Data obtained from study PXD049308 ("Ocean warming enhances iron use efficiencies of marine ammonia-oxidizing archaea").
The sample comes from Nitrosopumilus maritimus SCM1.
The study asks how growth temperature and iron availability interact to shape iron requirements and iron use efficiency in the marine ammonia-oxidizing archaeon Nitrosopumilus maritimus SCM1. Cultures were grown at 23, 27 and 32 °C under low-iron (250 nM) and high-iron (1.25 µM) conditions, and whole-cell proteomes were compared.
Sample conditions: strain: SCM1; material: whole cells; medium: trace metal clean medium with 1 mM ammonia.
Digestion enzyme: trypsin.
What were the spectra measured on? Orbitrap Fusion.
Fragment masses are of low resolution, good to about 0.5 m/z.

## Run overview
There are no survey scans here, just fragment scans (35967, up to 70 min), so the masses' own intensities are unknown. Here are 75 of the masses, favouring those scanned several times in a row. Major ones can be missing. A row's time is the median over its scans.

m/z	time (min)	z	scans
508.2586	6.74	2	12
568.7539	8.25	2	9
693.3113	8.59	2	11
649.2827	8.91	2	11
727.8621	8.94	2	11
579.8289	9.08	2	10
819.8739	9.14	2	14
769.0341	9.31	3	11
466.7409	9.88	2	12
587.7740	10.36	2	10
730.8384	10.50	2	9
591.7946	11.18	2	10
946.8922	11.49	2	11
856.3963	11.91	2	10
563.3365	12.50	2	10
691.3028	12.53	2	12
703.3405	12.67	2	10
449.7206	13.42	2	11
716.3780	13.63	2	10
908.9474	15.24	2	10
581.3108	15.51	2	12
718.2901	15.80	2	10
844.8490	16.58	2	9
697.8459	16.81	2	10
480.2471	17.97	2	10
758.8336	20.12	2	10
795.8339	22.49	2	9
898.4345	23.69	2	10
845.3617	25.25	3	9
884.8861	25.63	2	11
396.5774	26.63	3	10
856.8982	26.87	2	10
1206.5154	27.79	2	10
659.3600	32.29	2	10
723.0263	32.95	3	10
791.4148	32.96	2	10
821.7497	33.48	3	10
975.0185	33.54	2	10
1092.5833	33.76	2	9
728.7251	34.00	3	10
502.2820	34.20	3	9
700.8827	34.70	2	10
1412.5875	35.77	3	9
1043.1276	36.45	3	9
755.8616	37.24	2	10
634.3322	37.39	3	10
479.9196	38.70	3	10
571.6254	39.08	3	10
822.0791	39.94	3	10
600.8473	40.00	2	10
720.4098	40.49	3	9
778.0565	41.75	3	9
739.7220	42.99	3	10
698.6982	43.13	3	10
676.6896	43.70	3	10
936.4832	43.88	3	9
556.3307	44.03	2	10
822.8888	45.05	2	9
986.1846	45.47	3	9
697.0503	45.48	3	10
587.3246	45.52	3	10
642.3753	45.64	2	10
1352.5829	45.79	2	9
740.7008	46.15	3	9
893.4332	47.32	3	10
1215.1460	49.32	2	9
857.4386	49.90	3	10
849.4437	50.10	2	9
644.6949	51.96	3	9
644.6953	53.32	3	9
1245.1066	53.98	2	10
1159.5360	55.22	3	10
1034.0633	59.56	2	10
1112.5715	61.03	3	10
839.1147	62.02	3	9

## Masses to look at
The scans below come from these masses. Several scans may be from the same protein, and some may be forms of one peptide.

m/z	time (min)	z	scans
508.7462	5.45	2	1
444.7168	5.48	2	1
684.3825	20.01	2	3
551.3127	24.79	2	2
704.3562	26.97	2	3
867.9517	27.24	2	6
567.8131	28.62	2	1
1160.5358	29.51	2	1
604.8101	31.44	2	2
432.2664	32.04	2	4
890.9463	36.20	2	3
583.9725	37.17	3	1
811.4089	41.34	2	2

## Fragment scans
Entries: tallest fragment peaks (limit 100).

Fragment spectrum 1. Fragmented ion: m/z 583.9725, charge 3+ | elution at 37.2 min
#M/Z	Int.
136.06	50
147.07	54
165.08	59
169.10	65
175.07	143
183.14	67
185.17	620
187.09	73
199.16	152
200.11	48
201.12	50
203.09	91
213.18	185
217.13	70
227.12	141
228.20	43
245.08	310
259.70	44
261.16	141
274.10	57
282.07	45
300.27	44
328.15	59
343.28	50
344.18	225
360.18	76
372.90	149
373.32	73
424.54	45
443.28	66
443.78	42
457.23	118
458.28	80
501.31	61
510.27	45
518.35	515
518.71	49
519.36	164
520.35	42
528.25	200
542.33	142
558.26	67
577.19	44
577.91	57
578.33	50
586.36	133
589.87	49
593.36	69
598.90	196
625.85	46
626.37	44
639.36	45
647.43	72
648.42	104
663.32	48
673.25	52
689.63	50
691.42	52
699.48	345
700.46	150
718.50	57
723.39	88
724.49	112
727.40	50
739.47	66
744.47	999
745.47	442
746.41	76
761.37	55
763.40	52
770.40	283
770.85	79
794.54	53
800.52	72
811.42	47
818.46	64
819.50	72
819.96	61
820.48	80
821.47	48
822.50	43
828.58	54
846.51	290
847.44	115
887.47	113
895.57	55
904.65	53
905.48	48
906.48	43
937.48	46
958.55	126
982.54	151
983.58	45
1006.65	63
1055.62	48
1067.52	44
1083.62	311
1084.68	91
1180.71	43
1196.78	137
Rank 1: KLDATGLFC[Carbamidomethyl]PEPVFR, probability 0.99
From: SirA family protein (Nmar_0669, A9A476)
Assignments: {"y1": 175.07, "y6++": 372.90, "y4": 518.35, "b6": 586.36, "y5": 647.43, "b7": 699.48, "b7 13C": 700.46, "y6-NH3": 727.40, "y6": 744.47, "y6 13C": 745.47, "y14++": 811.42, "b8": 846.51, "b8 13C": 847.44, "y7-NH3": 887.47, "b9": 1006.65}

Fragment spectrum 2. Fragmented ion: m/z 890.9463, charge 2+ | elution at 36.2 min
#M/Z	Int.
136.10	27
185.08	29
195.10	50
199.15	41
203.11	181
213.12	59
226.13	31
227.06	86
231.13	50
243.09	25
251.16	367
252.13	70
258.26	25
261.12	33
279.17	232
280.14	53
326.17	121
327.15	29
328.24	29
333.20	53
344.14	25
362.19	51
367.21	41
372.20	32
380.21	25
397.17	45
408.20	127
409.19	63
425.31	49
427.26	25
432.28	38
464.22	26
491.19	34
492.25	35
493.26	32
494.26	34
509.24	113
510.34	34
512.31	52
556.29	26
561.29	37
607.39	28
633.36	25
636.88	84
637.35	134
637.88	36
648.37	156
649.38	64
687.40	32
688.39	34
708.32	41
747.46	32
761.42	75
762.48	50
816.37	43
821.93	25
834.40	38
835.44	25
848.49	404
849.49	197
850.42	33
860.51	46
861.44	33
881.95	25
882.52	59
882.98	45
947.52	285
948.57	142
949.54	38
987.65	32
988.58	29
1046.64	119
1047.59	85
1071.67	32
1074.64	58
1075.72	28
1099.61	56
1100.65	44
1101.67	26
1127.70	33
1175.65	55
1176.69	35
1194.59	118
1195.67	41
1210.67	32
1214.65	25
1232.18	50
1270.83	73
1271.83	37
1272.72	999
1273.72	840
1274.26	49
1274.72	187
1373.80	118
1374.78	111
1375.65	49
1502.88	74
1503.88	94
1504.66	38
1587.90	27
Rank 1: FMETPEVVSISEVTGR, probability 0.99
From: Transcriptional regulator, AsnC family (Nmar_0383, A9A580)
Assignments: {"a2": 251.16, "b2-H2O": 261.12, "b2": 279.17, "y3": 333.20, "a3": 380.21, "b3": 408.20, "y4": 432.28, "b4-H2O": 491.19, "b4": 509.24, "b4 13C": 510.34, "y5": 561.29, "y12++": 636.88, "y6": 648.37, "y6 13C": 649.38, "y13++": 687.40, "y7": 761.42, "b7-H2O": 816.37, "b7": 834.40, "b7 13C": 835.44, "y8": 848.49, "y8 13C": 849.49, "parent-H2O++": 881.95, "y9": 947.52, "y9 13C": 948.57, "y10": 1046.64, "y10 13C": 1047.59, "y11": 1175.65, "y11 13C": 1176.69, "y12": 1272.72, "y12 13C": 1273.72, "y13": 1373.80, "y13 13C": 1374.78, "y14": 1502.88}

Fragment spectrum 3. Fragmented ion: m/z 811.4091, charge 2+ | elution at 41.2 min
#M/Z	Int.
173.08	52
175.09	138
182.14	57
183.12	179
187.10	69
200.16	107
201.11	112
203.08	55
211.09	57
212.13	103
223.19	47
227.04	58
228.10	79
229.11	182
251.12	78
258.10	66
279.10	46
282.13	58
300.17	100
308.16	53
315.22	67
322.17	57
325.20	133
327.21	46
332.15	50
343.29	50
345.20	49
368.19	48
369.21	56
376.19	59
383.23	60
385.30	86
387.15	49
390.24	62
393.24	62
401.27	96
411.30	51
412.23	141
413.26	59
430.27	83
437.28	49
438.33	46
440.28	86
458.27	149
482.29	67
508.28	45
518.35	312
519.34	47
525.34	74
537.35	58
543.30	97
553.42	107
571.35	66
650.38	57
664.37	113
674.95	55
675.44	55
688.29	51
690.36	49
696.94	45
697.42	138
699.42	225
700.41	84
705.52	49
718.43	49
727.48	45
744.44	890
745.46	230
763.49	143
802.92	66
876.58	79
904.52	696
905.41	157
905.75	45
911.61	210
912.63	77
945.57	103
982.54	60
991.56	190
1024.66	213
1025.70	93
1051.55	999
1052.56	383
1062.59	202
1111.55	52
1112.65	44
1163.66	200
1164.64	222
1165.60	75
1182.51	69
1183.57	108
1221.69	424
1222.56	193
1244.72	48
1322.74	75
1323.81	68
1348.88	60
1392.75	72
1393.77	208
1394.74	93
Against scan 1, this peptide measures about 128.09 Da lighter. Shared peaks include that scan's y1, y4 and y6. Moved by the same mass: scan 1's b6 to 458.27 (b5 here), b7 to 571.35 (b6 here), b8 to 718.43 (b7 here).
Rank 1: LDATGLFC[Carbamidomethyl]PEPVFR, probability 0.99
From: SirA family protein (Nmar_0669, A9A476)
Assignments: {"y1": 175.09, "a2": 201.11, "b2-H2O": 211.09, "b2-NH3": 212.13, "b2": 229.11, "b3-H2O": 282.13, "b3": 300.17, "y2": 322.17, "b4-H2O": 383.23, "b4": 401.27, "a5": 430.27, "b5-H2O": 440.28, "b5": 458.27, "y4": 518.35, "y4 13C": 519.34, "a6": 543.30, "b6-H2O": 553.42, "b6": 571.35, "y12++": 697.42, "b7": 718.43, "y6-NH3": 727.48, "y6": 744.44, "y6 13C": 745.46, "y7": 904.52, "y7 13C": 905.41, "y8": 1051.55, "y8 13C": 1052.56, "y9": 1164.64, "y9 13C": 1165.60, "b11-H2O": 1183.57, "y10": 1221.69, "y10 13C": 1222.56, "y11": 1322.74, "y11 13C": 1323.81, "y12": 1393.77, "y12 13C": 1394.74}

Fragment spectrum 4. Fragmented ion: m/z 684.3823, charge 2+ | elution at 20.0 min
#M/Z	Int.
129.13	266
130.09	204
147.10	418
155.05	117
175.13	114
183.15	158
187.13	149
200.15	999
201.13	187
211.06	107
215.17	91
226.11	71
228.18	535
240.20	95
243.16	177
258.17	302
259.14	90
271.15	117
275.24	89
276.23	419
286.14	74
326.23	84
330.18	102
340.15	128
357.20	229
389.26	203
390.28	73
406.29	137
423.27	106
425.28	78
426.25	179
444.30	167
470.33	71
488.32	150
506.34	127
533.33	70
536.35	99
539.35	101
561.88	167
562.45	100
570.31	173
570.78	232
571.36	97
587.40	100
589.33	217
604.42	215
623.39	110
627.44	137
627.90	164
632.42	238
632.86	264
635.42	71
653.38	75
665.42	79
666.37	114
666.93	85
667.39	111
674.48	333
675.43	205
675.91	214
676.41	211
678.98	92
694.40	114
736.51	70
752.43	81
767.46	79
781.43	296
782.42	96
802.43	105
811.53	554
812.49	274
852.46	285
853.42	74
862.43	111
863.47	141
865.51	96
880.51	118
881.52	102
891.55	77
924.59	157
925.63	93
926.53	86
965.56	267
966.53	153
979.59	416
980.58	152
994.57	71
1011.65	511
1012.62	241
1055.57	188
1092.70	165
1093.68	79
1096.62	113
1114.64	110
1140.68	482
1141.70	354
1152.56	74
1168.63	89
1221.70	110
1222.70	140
Rank 1: NLESLHSVVIEK, probability 0.99
From: Transcriptional regulator, AsnC family (Nmar_0383, A9A580)
Assignments: {"y1-H2O": 129.13, "y1": 147.10, "a2": 200.15, "b2-NH3": 211.06, "b2": 228.18, "y2-H2O": 258.17, "y2": 276.23, "b3-NH3": 340.15, "b3": 357.20, "y3": 389.26, "y3 13C": 390.28, "y7++": 406.29, "b4-H2O": 426.25, "b4": 444.30, "y4-H2O": 470.33, "y4": 488.32, "y9++": 506.34, "b5-H2O": 539.35, "y5": 587.40, "y11++": 627.44, "y6": 674.48, "b6-H2O": 676.41, "b6": 694.40, "b7": 781.43, "b7 13C": 782.42, "y7": 811.53, "y7 13C": 812.49, "b8-H2O": 862.43, "b8-NH3": 863.47, "b8": 880.51, "y8": 924.59, "y8 13C": 925.63, "b9": 979.59, "b9 13C": 980.58, "y9-NH3": 994.57, "y9": 1011.65, "y9 13C": 1012.62, "b10": 1092.70, "b10 13C": 1093.68, "y10": 1140.68, "y10 13C": 1141.70, "b11": 1221.70}

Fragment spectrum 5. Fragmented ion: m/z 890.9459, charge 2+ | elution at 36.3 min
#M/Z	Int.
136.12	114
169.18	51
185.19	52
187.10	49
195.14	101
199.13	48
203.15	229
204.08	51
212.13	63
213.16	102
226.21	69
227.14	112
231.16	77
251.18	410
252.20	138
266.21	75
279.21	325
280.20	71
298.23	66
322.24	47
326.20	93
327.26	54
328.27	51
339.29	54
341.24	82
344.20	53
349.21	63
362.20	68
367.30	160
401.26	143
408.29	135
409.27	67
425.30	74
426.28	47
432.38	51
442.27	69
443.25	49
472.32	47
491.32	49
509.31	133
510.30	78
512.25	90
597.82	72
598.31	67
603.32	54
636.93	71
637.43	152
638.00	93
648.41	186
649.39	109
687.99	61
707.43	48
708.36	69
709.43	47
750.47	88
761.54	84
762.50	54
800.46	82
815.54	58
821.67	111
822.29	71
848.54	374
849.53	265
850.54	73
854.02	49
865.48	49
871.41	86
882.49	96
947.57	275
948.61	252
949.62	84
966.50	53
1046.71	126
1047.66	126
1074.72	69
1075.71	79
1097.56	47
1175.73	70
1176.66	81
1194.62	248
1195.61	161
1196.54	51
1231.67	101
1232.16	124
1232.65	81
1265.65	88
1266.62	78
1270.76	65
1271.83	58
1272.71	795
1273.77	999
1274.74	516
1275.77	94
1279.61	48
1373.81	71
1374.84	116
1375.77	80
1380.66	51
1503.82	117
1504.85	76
Same precursor as scan 2 and at about the same time. Recurring here: scan 2's y7, y8, y9, y10, y11, y12, y12++ and y13.
Rank 1: FMETPEVVSISEVTGR, probability 0.99
From: Transcriptional regulator, AsnC family (Nmar_0383, A9A580)
Assignments: {"a2": 251.18, "b2": 279.21, "b3": 408.29, "y4": 432.38, "b4-H2O": 491.32, "b4": 509.31, "y12++": 636.93, "y6": 648.41, "a6": 707.43, "y7": 761.54, "y7 13C": 762.50, "y8": 848.54, "y9": 947.57, "y10": 1046.71, "y11": 1175.73, "y12": 1272.71, "y13": 1373.81}

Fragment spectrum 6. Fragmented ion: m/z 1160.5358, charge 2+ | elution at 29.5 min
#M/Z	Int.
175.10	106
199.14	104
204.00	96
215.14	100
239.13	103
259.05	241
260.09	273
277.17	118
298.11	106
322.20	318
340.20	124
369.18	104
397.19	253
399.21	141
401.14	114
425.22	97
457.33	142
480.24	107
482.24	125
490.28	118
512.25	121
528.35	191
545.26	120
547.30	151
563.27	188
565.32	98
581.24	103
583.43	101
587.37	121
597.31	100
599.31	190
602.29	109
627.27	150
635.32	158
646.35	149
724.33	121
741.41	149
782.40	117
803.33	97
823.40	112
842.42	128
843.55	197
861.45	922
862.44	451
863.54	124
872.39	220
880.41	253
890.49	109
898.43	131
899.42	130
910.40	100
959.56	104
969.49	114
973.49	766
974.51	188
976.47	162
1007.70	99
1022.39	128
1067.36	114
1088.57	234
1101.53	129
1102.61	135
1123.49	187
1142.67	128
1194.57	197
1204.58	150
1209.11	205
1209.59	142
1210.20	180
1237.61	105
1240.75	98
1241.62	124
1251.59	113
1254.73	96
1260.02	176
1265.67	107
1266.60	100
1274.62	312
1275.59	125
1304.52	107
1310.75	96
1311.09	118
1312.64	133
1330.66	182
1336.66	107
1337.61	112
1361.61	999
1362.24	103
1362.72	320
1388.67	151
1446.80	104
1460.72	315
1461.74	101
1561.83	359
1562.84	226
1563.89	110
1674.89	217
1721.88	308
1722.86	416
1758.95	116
Rank 1: MQVGETLTVSADDPAAEDDISR, probability 0.99
From: SirA family protein (Nmar_0669, A9A476)
Assignments: {"y1": 175.10, "b2": 260.09, "b4-NH3": 399.21, "y4": 490.28, "b5-NH3": 528.35, "b5": 545.26, "y5-H2O": 587.37, "y11++": 602.29, "b6": 646.35, "b7-H2O": 741.41, "b8-H2O": 842.42, "b9": 959.56, "y9": 973.49, "y9 13C": 974.51, "y10": 1088.57, "y12": 1274.62, "y12 13C": 1275.59, "b13-NH3": 1330.66, "y13": 1361.61, "y14": 1460.72, "y14 13C": 1461.74, "y15": 1561.83, "y15 13C": 1562.84, "y16": 1674.89}

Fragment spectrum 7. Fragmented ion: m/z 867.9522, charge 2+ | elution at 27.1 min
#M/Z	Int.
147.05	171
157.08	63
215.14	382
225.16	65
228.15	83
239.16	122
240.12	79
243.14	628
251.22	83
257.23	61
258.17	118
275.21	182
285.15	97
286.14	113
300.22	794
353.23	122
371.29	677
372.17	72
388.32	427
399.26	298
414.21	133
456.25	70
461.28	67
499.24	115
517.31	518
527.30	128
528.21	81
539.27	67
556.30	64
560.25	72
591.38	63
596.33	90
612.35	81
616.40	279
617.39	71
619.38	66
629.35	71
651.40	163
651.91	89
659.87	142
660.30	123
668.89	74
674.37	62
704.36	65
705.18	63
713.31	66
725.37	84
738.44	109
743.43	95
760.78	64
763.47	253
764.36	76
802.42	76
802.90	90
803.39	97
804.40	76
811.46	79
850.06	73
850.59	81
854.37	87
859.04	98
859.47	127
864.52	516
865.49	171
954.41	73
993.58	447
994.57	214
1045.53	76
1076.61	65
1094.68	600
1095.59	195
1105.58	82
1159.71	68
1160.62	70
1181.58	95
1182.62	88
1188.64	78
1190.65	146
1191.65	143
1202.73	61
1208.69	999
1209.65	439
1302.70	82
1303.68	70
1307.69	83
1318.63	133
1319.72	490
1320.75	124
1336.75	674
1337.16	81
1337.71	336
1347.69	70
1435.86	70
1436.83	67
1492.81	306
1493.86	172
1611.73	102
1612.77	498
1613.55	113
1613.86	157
Rank 1: IEGVQNTETFVELQK, probability 0.99
From: Transcriptional regulator, AsnC family (Nmar_0383, A9A580)
Assignments: {"y1": 147.05, "a2": 215.14, "b2-H2O": 225.16, "b2": 243.14, "y2-H2O": 257.23, "y2-NH3": 258.17, "y2": 275.21, "b3": 300.22, "a4 or y3-NH3": 371.29, "y3": 388.32, "b4": 399.26, "a5 or y4-H2O": 499.24, "y4": 517.31, "b5": 527.30, "y5": 616.40, "y5 13C": 617.39, "y11-H2O++": 659.87, "y11++": 668.89, "b7-NH3": 725.37, "y6": 763.47, "y6 13C": 764.36, "y14-H2O++": 802.42, "y14++": 811.46, "b8-NH3": 854.37, "parent-H2O++": 859.04, "y7": 864.52, "y7 13C": 865.49, "b9-H2O": 954.41, "y8": 993.58, "y8 13C": 994.57, "y9-H2O": 1076.61, "y9": 1094.68, "y9 13C": 1095.59, "y10-H2O or a11": 1190.65, "y10": 1208.69, "y10 13C": 1209.65, "y11-NH3 or a12": 1319.72, "y11": 1336.75, "b12": 1347.69, "y12": 1435.86, "y12 13C": 1436.83, "y13": 1492.81, "y13 13C": 1493.86}

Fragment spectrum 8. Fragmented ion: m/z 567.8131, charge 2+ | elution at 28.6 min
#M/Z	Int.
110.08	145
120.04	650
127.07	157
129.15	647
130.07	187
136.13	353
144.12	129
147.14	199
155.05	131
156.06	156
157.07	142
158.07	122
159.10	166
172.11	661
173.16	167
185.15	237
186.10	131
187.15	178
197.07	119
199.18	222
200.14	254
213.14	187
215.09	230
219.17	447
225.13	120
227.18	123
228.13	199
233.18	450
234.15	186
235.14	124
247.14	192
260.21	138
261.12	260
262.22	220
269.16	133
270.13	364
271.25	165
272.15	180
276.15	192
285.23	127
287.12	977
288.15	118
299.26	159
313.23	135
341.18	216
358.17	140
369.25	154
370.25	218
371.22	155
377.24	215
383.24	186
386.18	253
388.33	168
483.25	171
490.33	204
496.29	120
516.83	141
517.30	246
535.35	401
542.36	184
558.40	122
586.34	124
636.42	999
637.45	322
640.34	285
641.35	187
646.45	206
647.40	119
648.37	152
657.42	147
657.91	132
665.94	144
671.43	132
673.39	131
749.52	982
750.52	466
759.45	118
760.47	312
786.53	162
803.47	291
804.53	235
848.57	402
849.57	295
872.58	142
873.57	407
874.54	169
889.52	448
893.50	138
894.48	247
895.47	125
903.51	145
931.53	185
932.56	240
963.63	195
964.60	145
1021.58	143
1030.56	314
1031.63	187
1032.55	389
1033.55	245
Rank 1: NGDVITFQIK, probability 0.99
From: SirA family protein (Nmar_0669, A9A476)
Assignments: {"imm(F)": 120.04, "y1-H2O": 129.15, "a2": 144.12, "y1": 147.14, "b2-NH3": 155.05, "b2": 172.11, "y2": 260.21, "b3-H2O": 269.16, "b3-NH3": 270.13, "b3": 287.12, "a4": 358.17, "b4-NH3": 369.25, "y3-H2O": 370.25, "b4": 386.18, "y3": 388.33, "y4-H2O": 517.30, "y4": 535.35, "y5": 636.42, "y5 13C": 637.45, "y6": 749.52, "y6 13C": 750.52, "y7": 848.57, "y8": 963.63, "y8 13C": 964.60}

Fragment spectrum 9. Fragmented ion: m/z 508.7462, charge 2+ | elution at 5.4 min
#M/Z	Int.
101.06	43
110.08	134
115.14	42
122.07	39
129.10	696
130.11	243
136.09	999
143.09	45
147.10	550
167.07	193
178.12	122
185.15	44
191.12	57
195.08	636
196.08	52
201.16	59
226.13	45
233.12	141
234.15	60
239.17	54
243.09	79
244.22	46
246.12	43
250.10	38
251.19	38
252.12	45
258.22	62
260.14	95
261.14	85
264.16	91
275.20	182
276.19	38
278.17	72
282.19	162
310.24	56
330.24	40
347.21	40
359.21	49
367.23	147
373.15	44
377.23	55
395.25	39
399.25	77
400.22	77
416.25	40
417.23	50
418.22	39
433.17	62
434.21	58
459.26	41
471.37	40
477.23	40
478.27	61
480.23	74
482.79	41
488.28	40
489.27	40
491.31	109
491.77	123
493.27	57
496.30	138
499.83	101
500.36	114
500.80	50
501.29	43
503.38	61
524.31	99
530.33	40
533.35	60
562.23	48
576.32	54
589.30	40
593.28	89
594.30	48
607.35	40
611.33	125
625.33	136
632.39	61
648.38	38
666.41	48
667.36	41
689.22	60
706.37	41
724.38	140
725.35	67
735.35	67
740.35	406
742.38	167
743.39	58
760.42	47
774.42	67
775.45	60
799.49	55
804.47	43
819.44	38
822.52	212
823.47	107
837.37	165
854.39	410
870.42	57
Rank 1: GHSLESMKQ, probability 0.99
From: DUF1059 domain-containing protein (Nmar_0014, A9A505)
Assignments: {"imm(H)": 110.08, "y1-H2O": 129.10, "y1": 147.10, "a2": 167.07, "b2-NH3": 178.12, "b2": 195.08, "y2-NH3": 258.22, "b3-H2O": 264.16, "y2": 275.20, "b3": 282.19, "a4": 367.23, "b4-H2O": 377.23, "b4": 395.25, "y4": 493.27, "a5": 496.30, "parent-H2O++": 499.83, "b5": 524.31, "b6-H2O": 593.28, "b6": 611.33, "b7-H2O": 724.38, "b7-H2O 13C": 725.35, "y6": 735.35, "b7": 742.38, "b7 13C": 743.39, "y7-H2O": 804.47, "y7": 822.52, "y7 13C": 823.47, "b8": 870.42}

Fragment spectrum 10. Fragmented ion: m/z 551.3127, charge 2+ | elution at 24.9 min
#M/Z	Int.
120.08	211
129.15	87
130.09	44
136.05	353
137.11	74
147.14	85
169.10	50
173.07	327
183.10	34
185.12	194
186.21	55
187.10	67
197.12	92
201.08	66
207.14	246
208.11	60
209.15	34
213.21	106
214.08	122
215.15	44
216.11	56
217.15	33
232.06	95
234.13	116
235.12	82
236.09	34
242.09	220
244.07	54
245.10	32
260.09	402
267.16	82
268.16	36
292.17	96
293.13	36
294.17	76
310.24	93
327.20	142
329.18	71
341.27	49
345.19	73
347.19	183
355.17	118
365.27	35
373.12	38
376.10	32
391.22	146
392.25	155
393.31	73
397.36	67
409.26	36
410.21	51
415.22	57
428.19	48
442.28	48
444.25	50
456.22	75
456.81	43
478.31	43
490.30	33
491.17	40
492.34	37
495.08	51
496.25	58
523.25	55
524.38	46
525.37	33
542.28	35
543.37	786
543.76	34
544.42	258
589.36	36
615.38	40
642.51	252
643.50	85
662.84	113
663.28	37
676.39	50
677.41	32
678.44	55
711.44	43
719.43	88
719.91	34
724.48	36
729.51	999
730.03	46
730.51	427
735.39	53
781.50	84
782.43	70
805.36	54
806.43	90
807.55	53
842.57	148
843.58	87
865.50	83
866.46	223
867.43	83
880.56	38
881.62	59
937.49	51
Rank 1: DGSISVPVLSK, probability 0.99
From: Transcriptional regulator, AsnC family (Nmar_0383, A9A580)
Assignments: {"y1-H2O": 129.15, "y1": 147.14, "b2": 173.07, "y2-H2O": 216.11, "a3": 232.06, "y2": 234.13, "b3-H2O": 242.09, "b3": 260.09, "a4": 345.19, "y3": 347.19, "b4-H2O": 355.17, "b4": 373.12, "b5-H2O": 442.28, "y5": 543.37, "y6": 642.51, "y6 13C": 643.50, "y7-H2O": 711.44, "y7": 729.51, "y8": 842.57, "y8 13C": 843.58, "b10-H2O": 937.49}

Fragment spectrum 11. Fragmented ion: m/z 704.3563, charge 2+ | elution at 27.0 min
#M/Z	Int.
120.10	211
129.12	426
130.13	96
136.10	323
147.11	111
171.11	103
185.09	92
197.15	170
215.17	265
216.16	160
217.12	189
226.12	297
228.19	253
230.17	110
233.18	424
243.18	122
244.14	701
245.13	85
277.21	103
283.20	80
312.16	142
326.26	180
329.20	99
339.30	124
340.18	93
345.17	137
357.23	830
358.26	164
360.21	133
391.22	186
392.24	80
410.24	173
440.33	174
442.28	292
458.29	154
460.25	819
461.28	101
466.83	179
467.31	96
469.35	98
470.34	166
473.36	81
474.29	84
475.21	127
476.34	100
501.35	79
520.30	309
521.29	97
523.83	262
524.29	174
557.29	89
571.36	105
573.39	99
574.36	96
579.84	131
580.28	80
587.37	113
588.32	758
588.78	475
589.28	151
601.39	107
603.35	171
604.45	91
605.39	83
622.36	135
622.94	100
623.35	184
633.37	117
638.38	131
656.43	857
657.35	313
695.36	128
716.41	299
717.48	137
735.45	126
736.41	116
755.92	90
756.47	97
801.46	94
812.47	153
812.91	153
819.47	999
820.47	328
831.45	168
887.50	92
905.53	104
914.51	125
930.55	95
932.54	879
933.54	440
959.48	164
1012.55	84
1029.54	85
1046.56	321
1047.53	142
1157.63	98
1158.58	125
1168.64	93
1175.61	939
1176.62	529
Rank 1: TDKDPVYLNELT, probability 0.99
From: Transcriptional regulator, AsnC family (Nmar_0383, A9A580)
Assignments: {"y1": 120.10, "imm(Y)": 136.10, "y2-H2O": 215.17, "b2": 217.12, "y2": 233.18, "b3": 345.17, "b4-H2O": 442.28, "y4-H2O": 458.29, "b4": 460.25, "b4 13C": 461.28, "b5": 557.29, "y5-H2O": 571.36, "b10++": 588.32, "b6-H2O": 638.38, "b6": 656.43, "b6 13C": 657.35, "parent-H2O++": 695.36, "b7-H2O": 801.46, "b7": 819.47, "b7 13C": 820.47, "b8-H2O": 914.51, "y8-H2O": 930.55, "b8": 932.54, "b8 13C": 933.54, "b9-NH3": 1029.54, "b9": 1046.56, "b9 13C": 1047.53, "b10-H2O": 1157.63, "b10-NH3": 1158.58, "b10": 1175.61, "b10 13C": 1176.62}

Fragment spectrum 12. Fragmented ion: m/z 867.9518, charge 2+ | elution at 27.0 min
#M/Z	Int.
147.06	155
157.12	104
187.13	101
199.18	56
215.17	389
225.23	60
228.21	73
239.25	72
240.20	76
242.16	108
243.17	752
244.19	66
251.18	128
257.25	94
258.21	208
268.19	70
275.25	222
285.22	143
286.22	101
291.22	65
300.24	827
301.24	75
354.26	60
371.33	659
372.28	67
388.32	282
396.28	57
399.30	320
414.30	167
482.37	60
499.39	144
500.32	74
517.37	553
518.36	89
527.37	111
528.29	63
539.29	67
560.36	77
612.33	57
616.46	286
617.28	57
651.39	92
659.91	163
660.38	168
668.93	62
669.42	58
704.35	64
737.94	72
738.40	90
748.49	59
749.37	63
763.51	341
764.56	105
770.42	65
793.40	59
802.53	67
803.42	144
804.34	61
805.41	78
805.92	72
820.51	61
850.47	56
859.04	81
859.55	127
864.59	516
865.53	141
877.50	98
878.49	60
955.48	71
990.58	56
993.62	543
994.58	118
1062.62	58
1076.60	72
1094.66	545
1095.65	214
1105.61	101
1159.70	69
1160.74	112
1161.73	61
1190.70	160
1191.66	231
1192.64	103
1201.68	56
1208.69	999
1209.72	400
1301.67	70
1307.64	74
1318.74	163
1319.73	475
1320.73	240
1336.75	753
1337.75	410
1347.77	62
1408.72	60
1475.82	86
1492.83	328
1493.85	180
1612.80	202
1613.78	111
The same precursor as scan 7 and at about the same time. The peaks in common include that scan's y6, y7, y8, y9, y10, y11, y11++ and y13.
Rank 1: IEGVQNTETFVELQK, probability 0.99
From: Transcriptional regulator, AsnC family (Nmar_0383, A9A580)
Assignments: {"y1": 147.06, "a2": 215.17, "b2-H2O": 225.23, "b2": 243.17, "y2-H2O": 257.25, "y2-NH3": 258.21, "y2": 275.25, "b3": 300.24, "a4 or y3-NH3": 371.33, "y3": 388.32, "b4": 399.30, "a5 or y4-H2O": 499.39, "y4": 517.37, "y4 13C": 518.36, "b5": 527.37, "y5": 616.46, "y5 13C": 617.28, "y11-H2O++": 659.91, "y11++": 668.93, "y13-H2O++": 737.94, "y6": 763.51, "y6 13C": 764.56, "parent-H2O++": 859.04, "y7": 864.59, "y7 13C": 865.53, "b9-NH3": 955.48, "y8": 993.62, "y8 13C": 994.58, "y9-H2O": 1076.60, "y9": 1094.66, "y9 13C": 1095.65, "y10-H2O or a11": 1190.70, "y10-NH3": 1191.66, "y10-NH3 13C": 1192.64, "b11-NH3": 1201.68, "y10": 1208.69, "y10 13C": 1209.72, "y11-H2O": 1318.74, "y11-NH3 or a12": 1319.73, "y11": 1336.75, "y11 13C": 1337.75, "b12": 1347.77, "y13-NH3": 1475.82, "y13": 1492.83, "y13 13C": 1493.85}

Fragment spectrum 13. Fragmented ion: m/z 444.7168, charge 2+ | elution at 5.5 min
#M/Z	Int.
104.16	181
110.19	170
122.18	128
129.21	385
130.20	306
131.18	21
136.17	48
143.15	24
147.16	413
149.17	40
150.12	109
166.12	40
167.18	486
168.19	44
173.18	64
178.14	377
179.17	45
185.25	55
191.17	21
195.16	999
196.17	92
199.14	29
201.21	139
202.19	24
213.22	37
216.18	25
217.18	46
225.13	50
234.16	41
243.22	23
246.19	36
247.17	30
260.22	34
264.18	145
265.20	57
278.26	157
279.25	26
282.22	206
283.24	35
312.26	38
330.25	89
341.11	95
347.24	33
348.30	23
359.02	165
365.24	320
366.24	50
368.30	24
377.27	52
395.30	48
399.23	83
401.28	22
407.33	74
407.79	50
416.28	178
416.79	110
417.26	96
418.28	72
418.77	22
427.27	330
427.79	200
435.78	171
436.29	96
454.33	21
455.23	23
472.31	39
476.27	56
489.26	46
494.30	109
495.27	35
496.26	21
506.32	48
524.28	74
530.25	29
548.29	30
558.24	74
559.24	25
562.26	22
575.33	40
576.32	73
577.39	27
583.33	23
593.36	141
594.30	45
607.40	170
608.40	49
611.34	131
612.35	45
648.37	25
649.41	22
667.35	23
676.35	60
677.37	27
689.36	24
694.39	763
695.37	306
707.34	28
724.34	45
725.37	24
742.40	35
Against scan 9, the neutral mass is about 128.06 Da lighter. Shared peaks include scan 9's b2, b3, b4, b5, b6 and b7. Shifted by that mass: that scan's y2 to 147.16 (y1 here), y4 to 365.24 (y3 here), y6 to 607.40 (y5 here), y7 to 694.39 (y6 here).
Rank 1: GHSLESMK, probability 0.99
From: DUF1059 domain-containing protein (Nmar_0014, A9A505)
Assignments: {"imm(M)": 104.16, "imm(H)": 110.19, "y1-H2O": 129.21, "y1": 147.16, "a2": 167.18, "b2": 195.16, "y2-H2O": 260.22, "b3-H2O": 264.18, "y2": 278.26, "b3": 282.22, "y3-H2O": 347.24, "y3": 365.24, "y3 13C": 366.24, "b4-H2O": 377.27, "b4": 395.30, "y7++": 416.28, "parent-H2O++": 435.78, "y4-H2O": 476.27, "y4": 494.30, "y4 13C": 495.27, "b5-H2O": 506.32, "b5": 524.28, "b6-H2O": 593.36, "b6-H2O 13C": 594.30, "y5": 607.40, "y5 13C": 608.40, "b6": 611.34, "b6 13C": 612.35, "y6-H2O": 676.35, "y6": 694.39, "y6 13C": 695.37, "b7-H2O": 724.34, "b7-H2O 13C": 725.37, "b7": 742.40}

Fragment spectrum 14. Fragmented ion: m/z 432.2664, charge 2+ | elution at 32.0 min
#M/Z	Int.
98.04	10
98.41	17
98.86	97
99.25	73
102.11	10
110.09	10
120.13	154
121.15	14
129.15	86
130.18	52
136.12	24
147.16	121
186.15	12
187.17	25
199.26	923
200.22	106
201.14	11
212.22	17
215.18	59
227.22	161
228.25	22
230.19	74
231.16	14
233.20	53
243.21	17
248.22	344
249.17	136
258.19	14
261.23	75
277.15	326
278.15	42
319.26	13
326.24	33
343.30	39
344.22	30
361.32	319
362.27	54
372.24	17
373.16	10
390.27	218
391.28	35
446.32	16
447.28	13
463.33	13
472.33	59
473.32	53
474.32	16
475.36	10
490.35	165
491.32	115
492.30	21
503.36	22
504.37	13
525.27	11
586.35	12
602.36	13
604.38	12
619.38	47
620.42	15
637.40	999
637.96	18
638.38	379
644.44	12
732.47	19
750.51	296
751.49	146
Rank 1: LLFELTK, probability 0.99
From: Transcriptional regulator, AsnC family (Nmar_0383, A9A580)
Assignments: {"imm(F)": 120.13, "y1-H2O": 129.15, "y1": 147.16, "a2": 199.26, "b2": 227.22, "y2-H2O": 230.19, "y2": 248.22, "y3-H2O": 343.30, "y3": 361.32, "y3 13C": 362.27, "y4-H2O": 472.33, "y4": 490.35, "b4": 503.36, "y5-H2O": 619.38, "y5": 637.40, "y6": 750.51, "y6 13C": 751.49}

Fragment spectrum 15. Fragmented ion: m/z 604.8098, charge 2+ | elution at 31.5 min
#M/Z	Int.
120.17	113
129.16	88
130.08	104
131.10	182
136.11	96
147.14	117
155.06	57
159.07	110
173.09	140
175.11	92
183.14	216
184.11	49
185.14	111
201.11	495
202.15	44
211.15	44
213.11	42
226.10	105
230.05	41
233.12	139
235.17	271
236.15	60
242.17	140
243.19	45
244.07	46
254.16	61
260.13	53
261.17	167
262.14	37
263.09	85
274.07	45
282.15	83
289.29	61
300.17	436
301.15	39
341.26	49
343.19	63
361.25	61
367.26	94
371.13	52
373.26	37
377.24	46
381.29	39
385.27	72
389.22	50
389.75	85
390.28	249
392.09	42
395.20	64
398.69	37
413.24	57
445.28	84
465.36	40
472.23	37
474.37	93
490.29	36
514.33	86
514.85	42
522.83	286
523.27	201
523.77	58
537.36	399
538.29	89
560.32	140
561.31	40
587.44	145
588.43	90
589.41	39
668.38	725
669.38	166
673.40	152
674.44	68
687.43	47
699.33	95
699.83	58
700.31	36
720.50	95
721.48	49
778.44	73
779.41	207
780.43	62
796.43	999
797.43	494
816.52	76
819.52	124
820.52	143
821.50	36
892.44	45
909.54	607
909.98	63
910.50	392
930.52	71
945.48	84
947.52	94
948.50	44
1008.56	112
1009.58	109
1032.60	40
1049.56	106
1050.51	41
Rank 1: EAVIQMFTNR, probability 0.99
From: DUF1059 domain-containing protein (Nmar_0014, A9A505)
Assignments: {"imm(F)": 120.17, "a2": 173.09, "y1": 175.11, "b2-H2O": 183.14, "b2": 201.11, "b3-H2O": 282.15, "y2": 289.29, "b3": 300.17, "y3-NH3": 373.26, "a4": 385.27, "y3": 390.28, "b4-H2O": 395.20, "b4": 413.24, "b5-H2O": 523.27, "y4": 537.36, "y4 13C": 538.29, "y5": 668.38, "y5 13C": 669.38, "y6-H2O": 778.44, "y6-NH3": 779.41, "y6-NH3 13C": 780.43, "y6": 796.43, "y6 13C": 797.43, "b7": 819.52, "y7": 909.54, "y8": 1008.56}

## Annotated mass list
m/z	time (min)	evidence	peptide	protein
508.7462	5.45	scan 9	GHSLESMKQ	DUF1059 domain-containing protein (A9A505)
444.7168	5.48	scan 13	GHSLESMK	DUF1059 domain-containing protein (A9A505)
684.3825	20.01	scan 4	NLESLHSVVIEK	Transcriptional regulator, AsnC family (A9A580)
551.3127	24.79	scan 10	DGSISVPVLSK	Transcriptional regulator, AsnC family (A9A580)
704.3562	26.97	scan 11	TDKDPVYLNELT	Transcriptional regulator, AsnC family (A9A580)
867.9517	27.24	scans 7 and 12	IEGVQNTETFVELQK	Transcriptional regulator, AsnC family (A9A580)
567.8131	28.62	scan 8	NGDVITFQIK	SirA family protein (A9A476)
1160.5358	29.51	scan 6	MQVGETLTVSADDPAAEDDISR	SirA family protein (A9A476)
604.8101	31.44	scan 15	EAVIQMFTNR	DUF1059 domain-containing protein (A9A505)
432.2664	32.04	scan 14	LLFELTK	Transcriptional regulator, AsnC family (A9A580)
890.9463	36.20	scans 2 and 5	FMETPEVVSISEVTGR	Transcriptional regulator, AsnC family (A9A580)
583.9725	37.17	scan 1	KLDATGLFC[Carbamidomethyl]PEPVFR	SirA family protein (A9A476)
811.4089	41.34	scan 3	LDATGLFC[Carbamidomethyl]PEPVFR	SirA family protein (A9A476)

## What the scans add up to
- Scans 1, 3, 6 and 8: 4 peptides of SirA family protein (Nmar_0669, A9A476). These scans cover residues 8-22, 30-51 and 66-75 of its 78 residues.
- Scans 2, 4, 5, 7, 10, 11, 12 and 14: 6 peptides of Transcriptional regulator, AsnC family (Nmar_0383, A9A580). These scans cover residues 3-20, 78-93, 104-115 and 119-145 of its 145 residues.
- Scans 9, 13 and 15: 3 peptides of DUF1059 domain-containing protein (Nmar_0014, A9A505). These scans cover residues 61-79 of its 79 residues.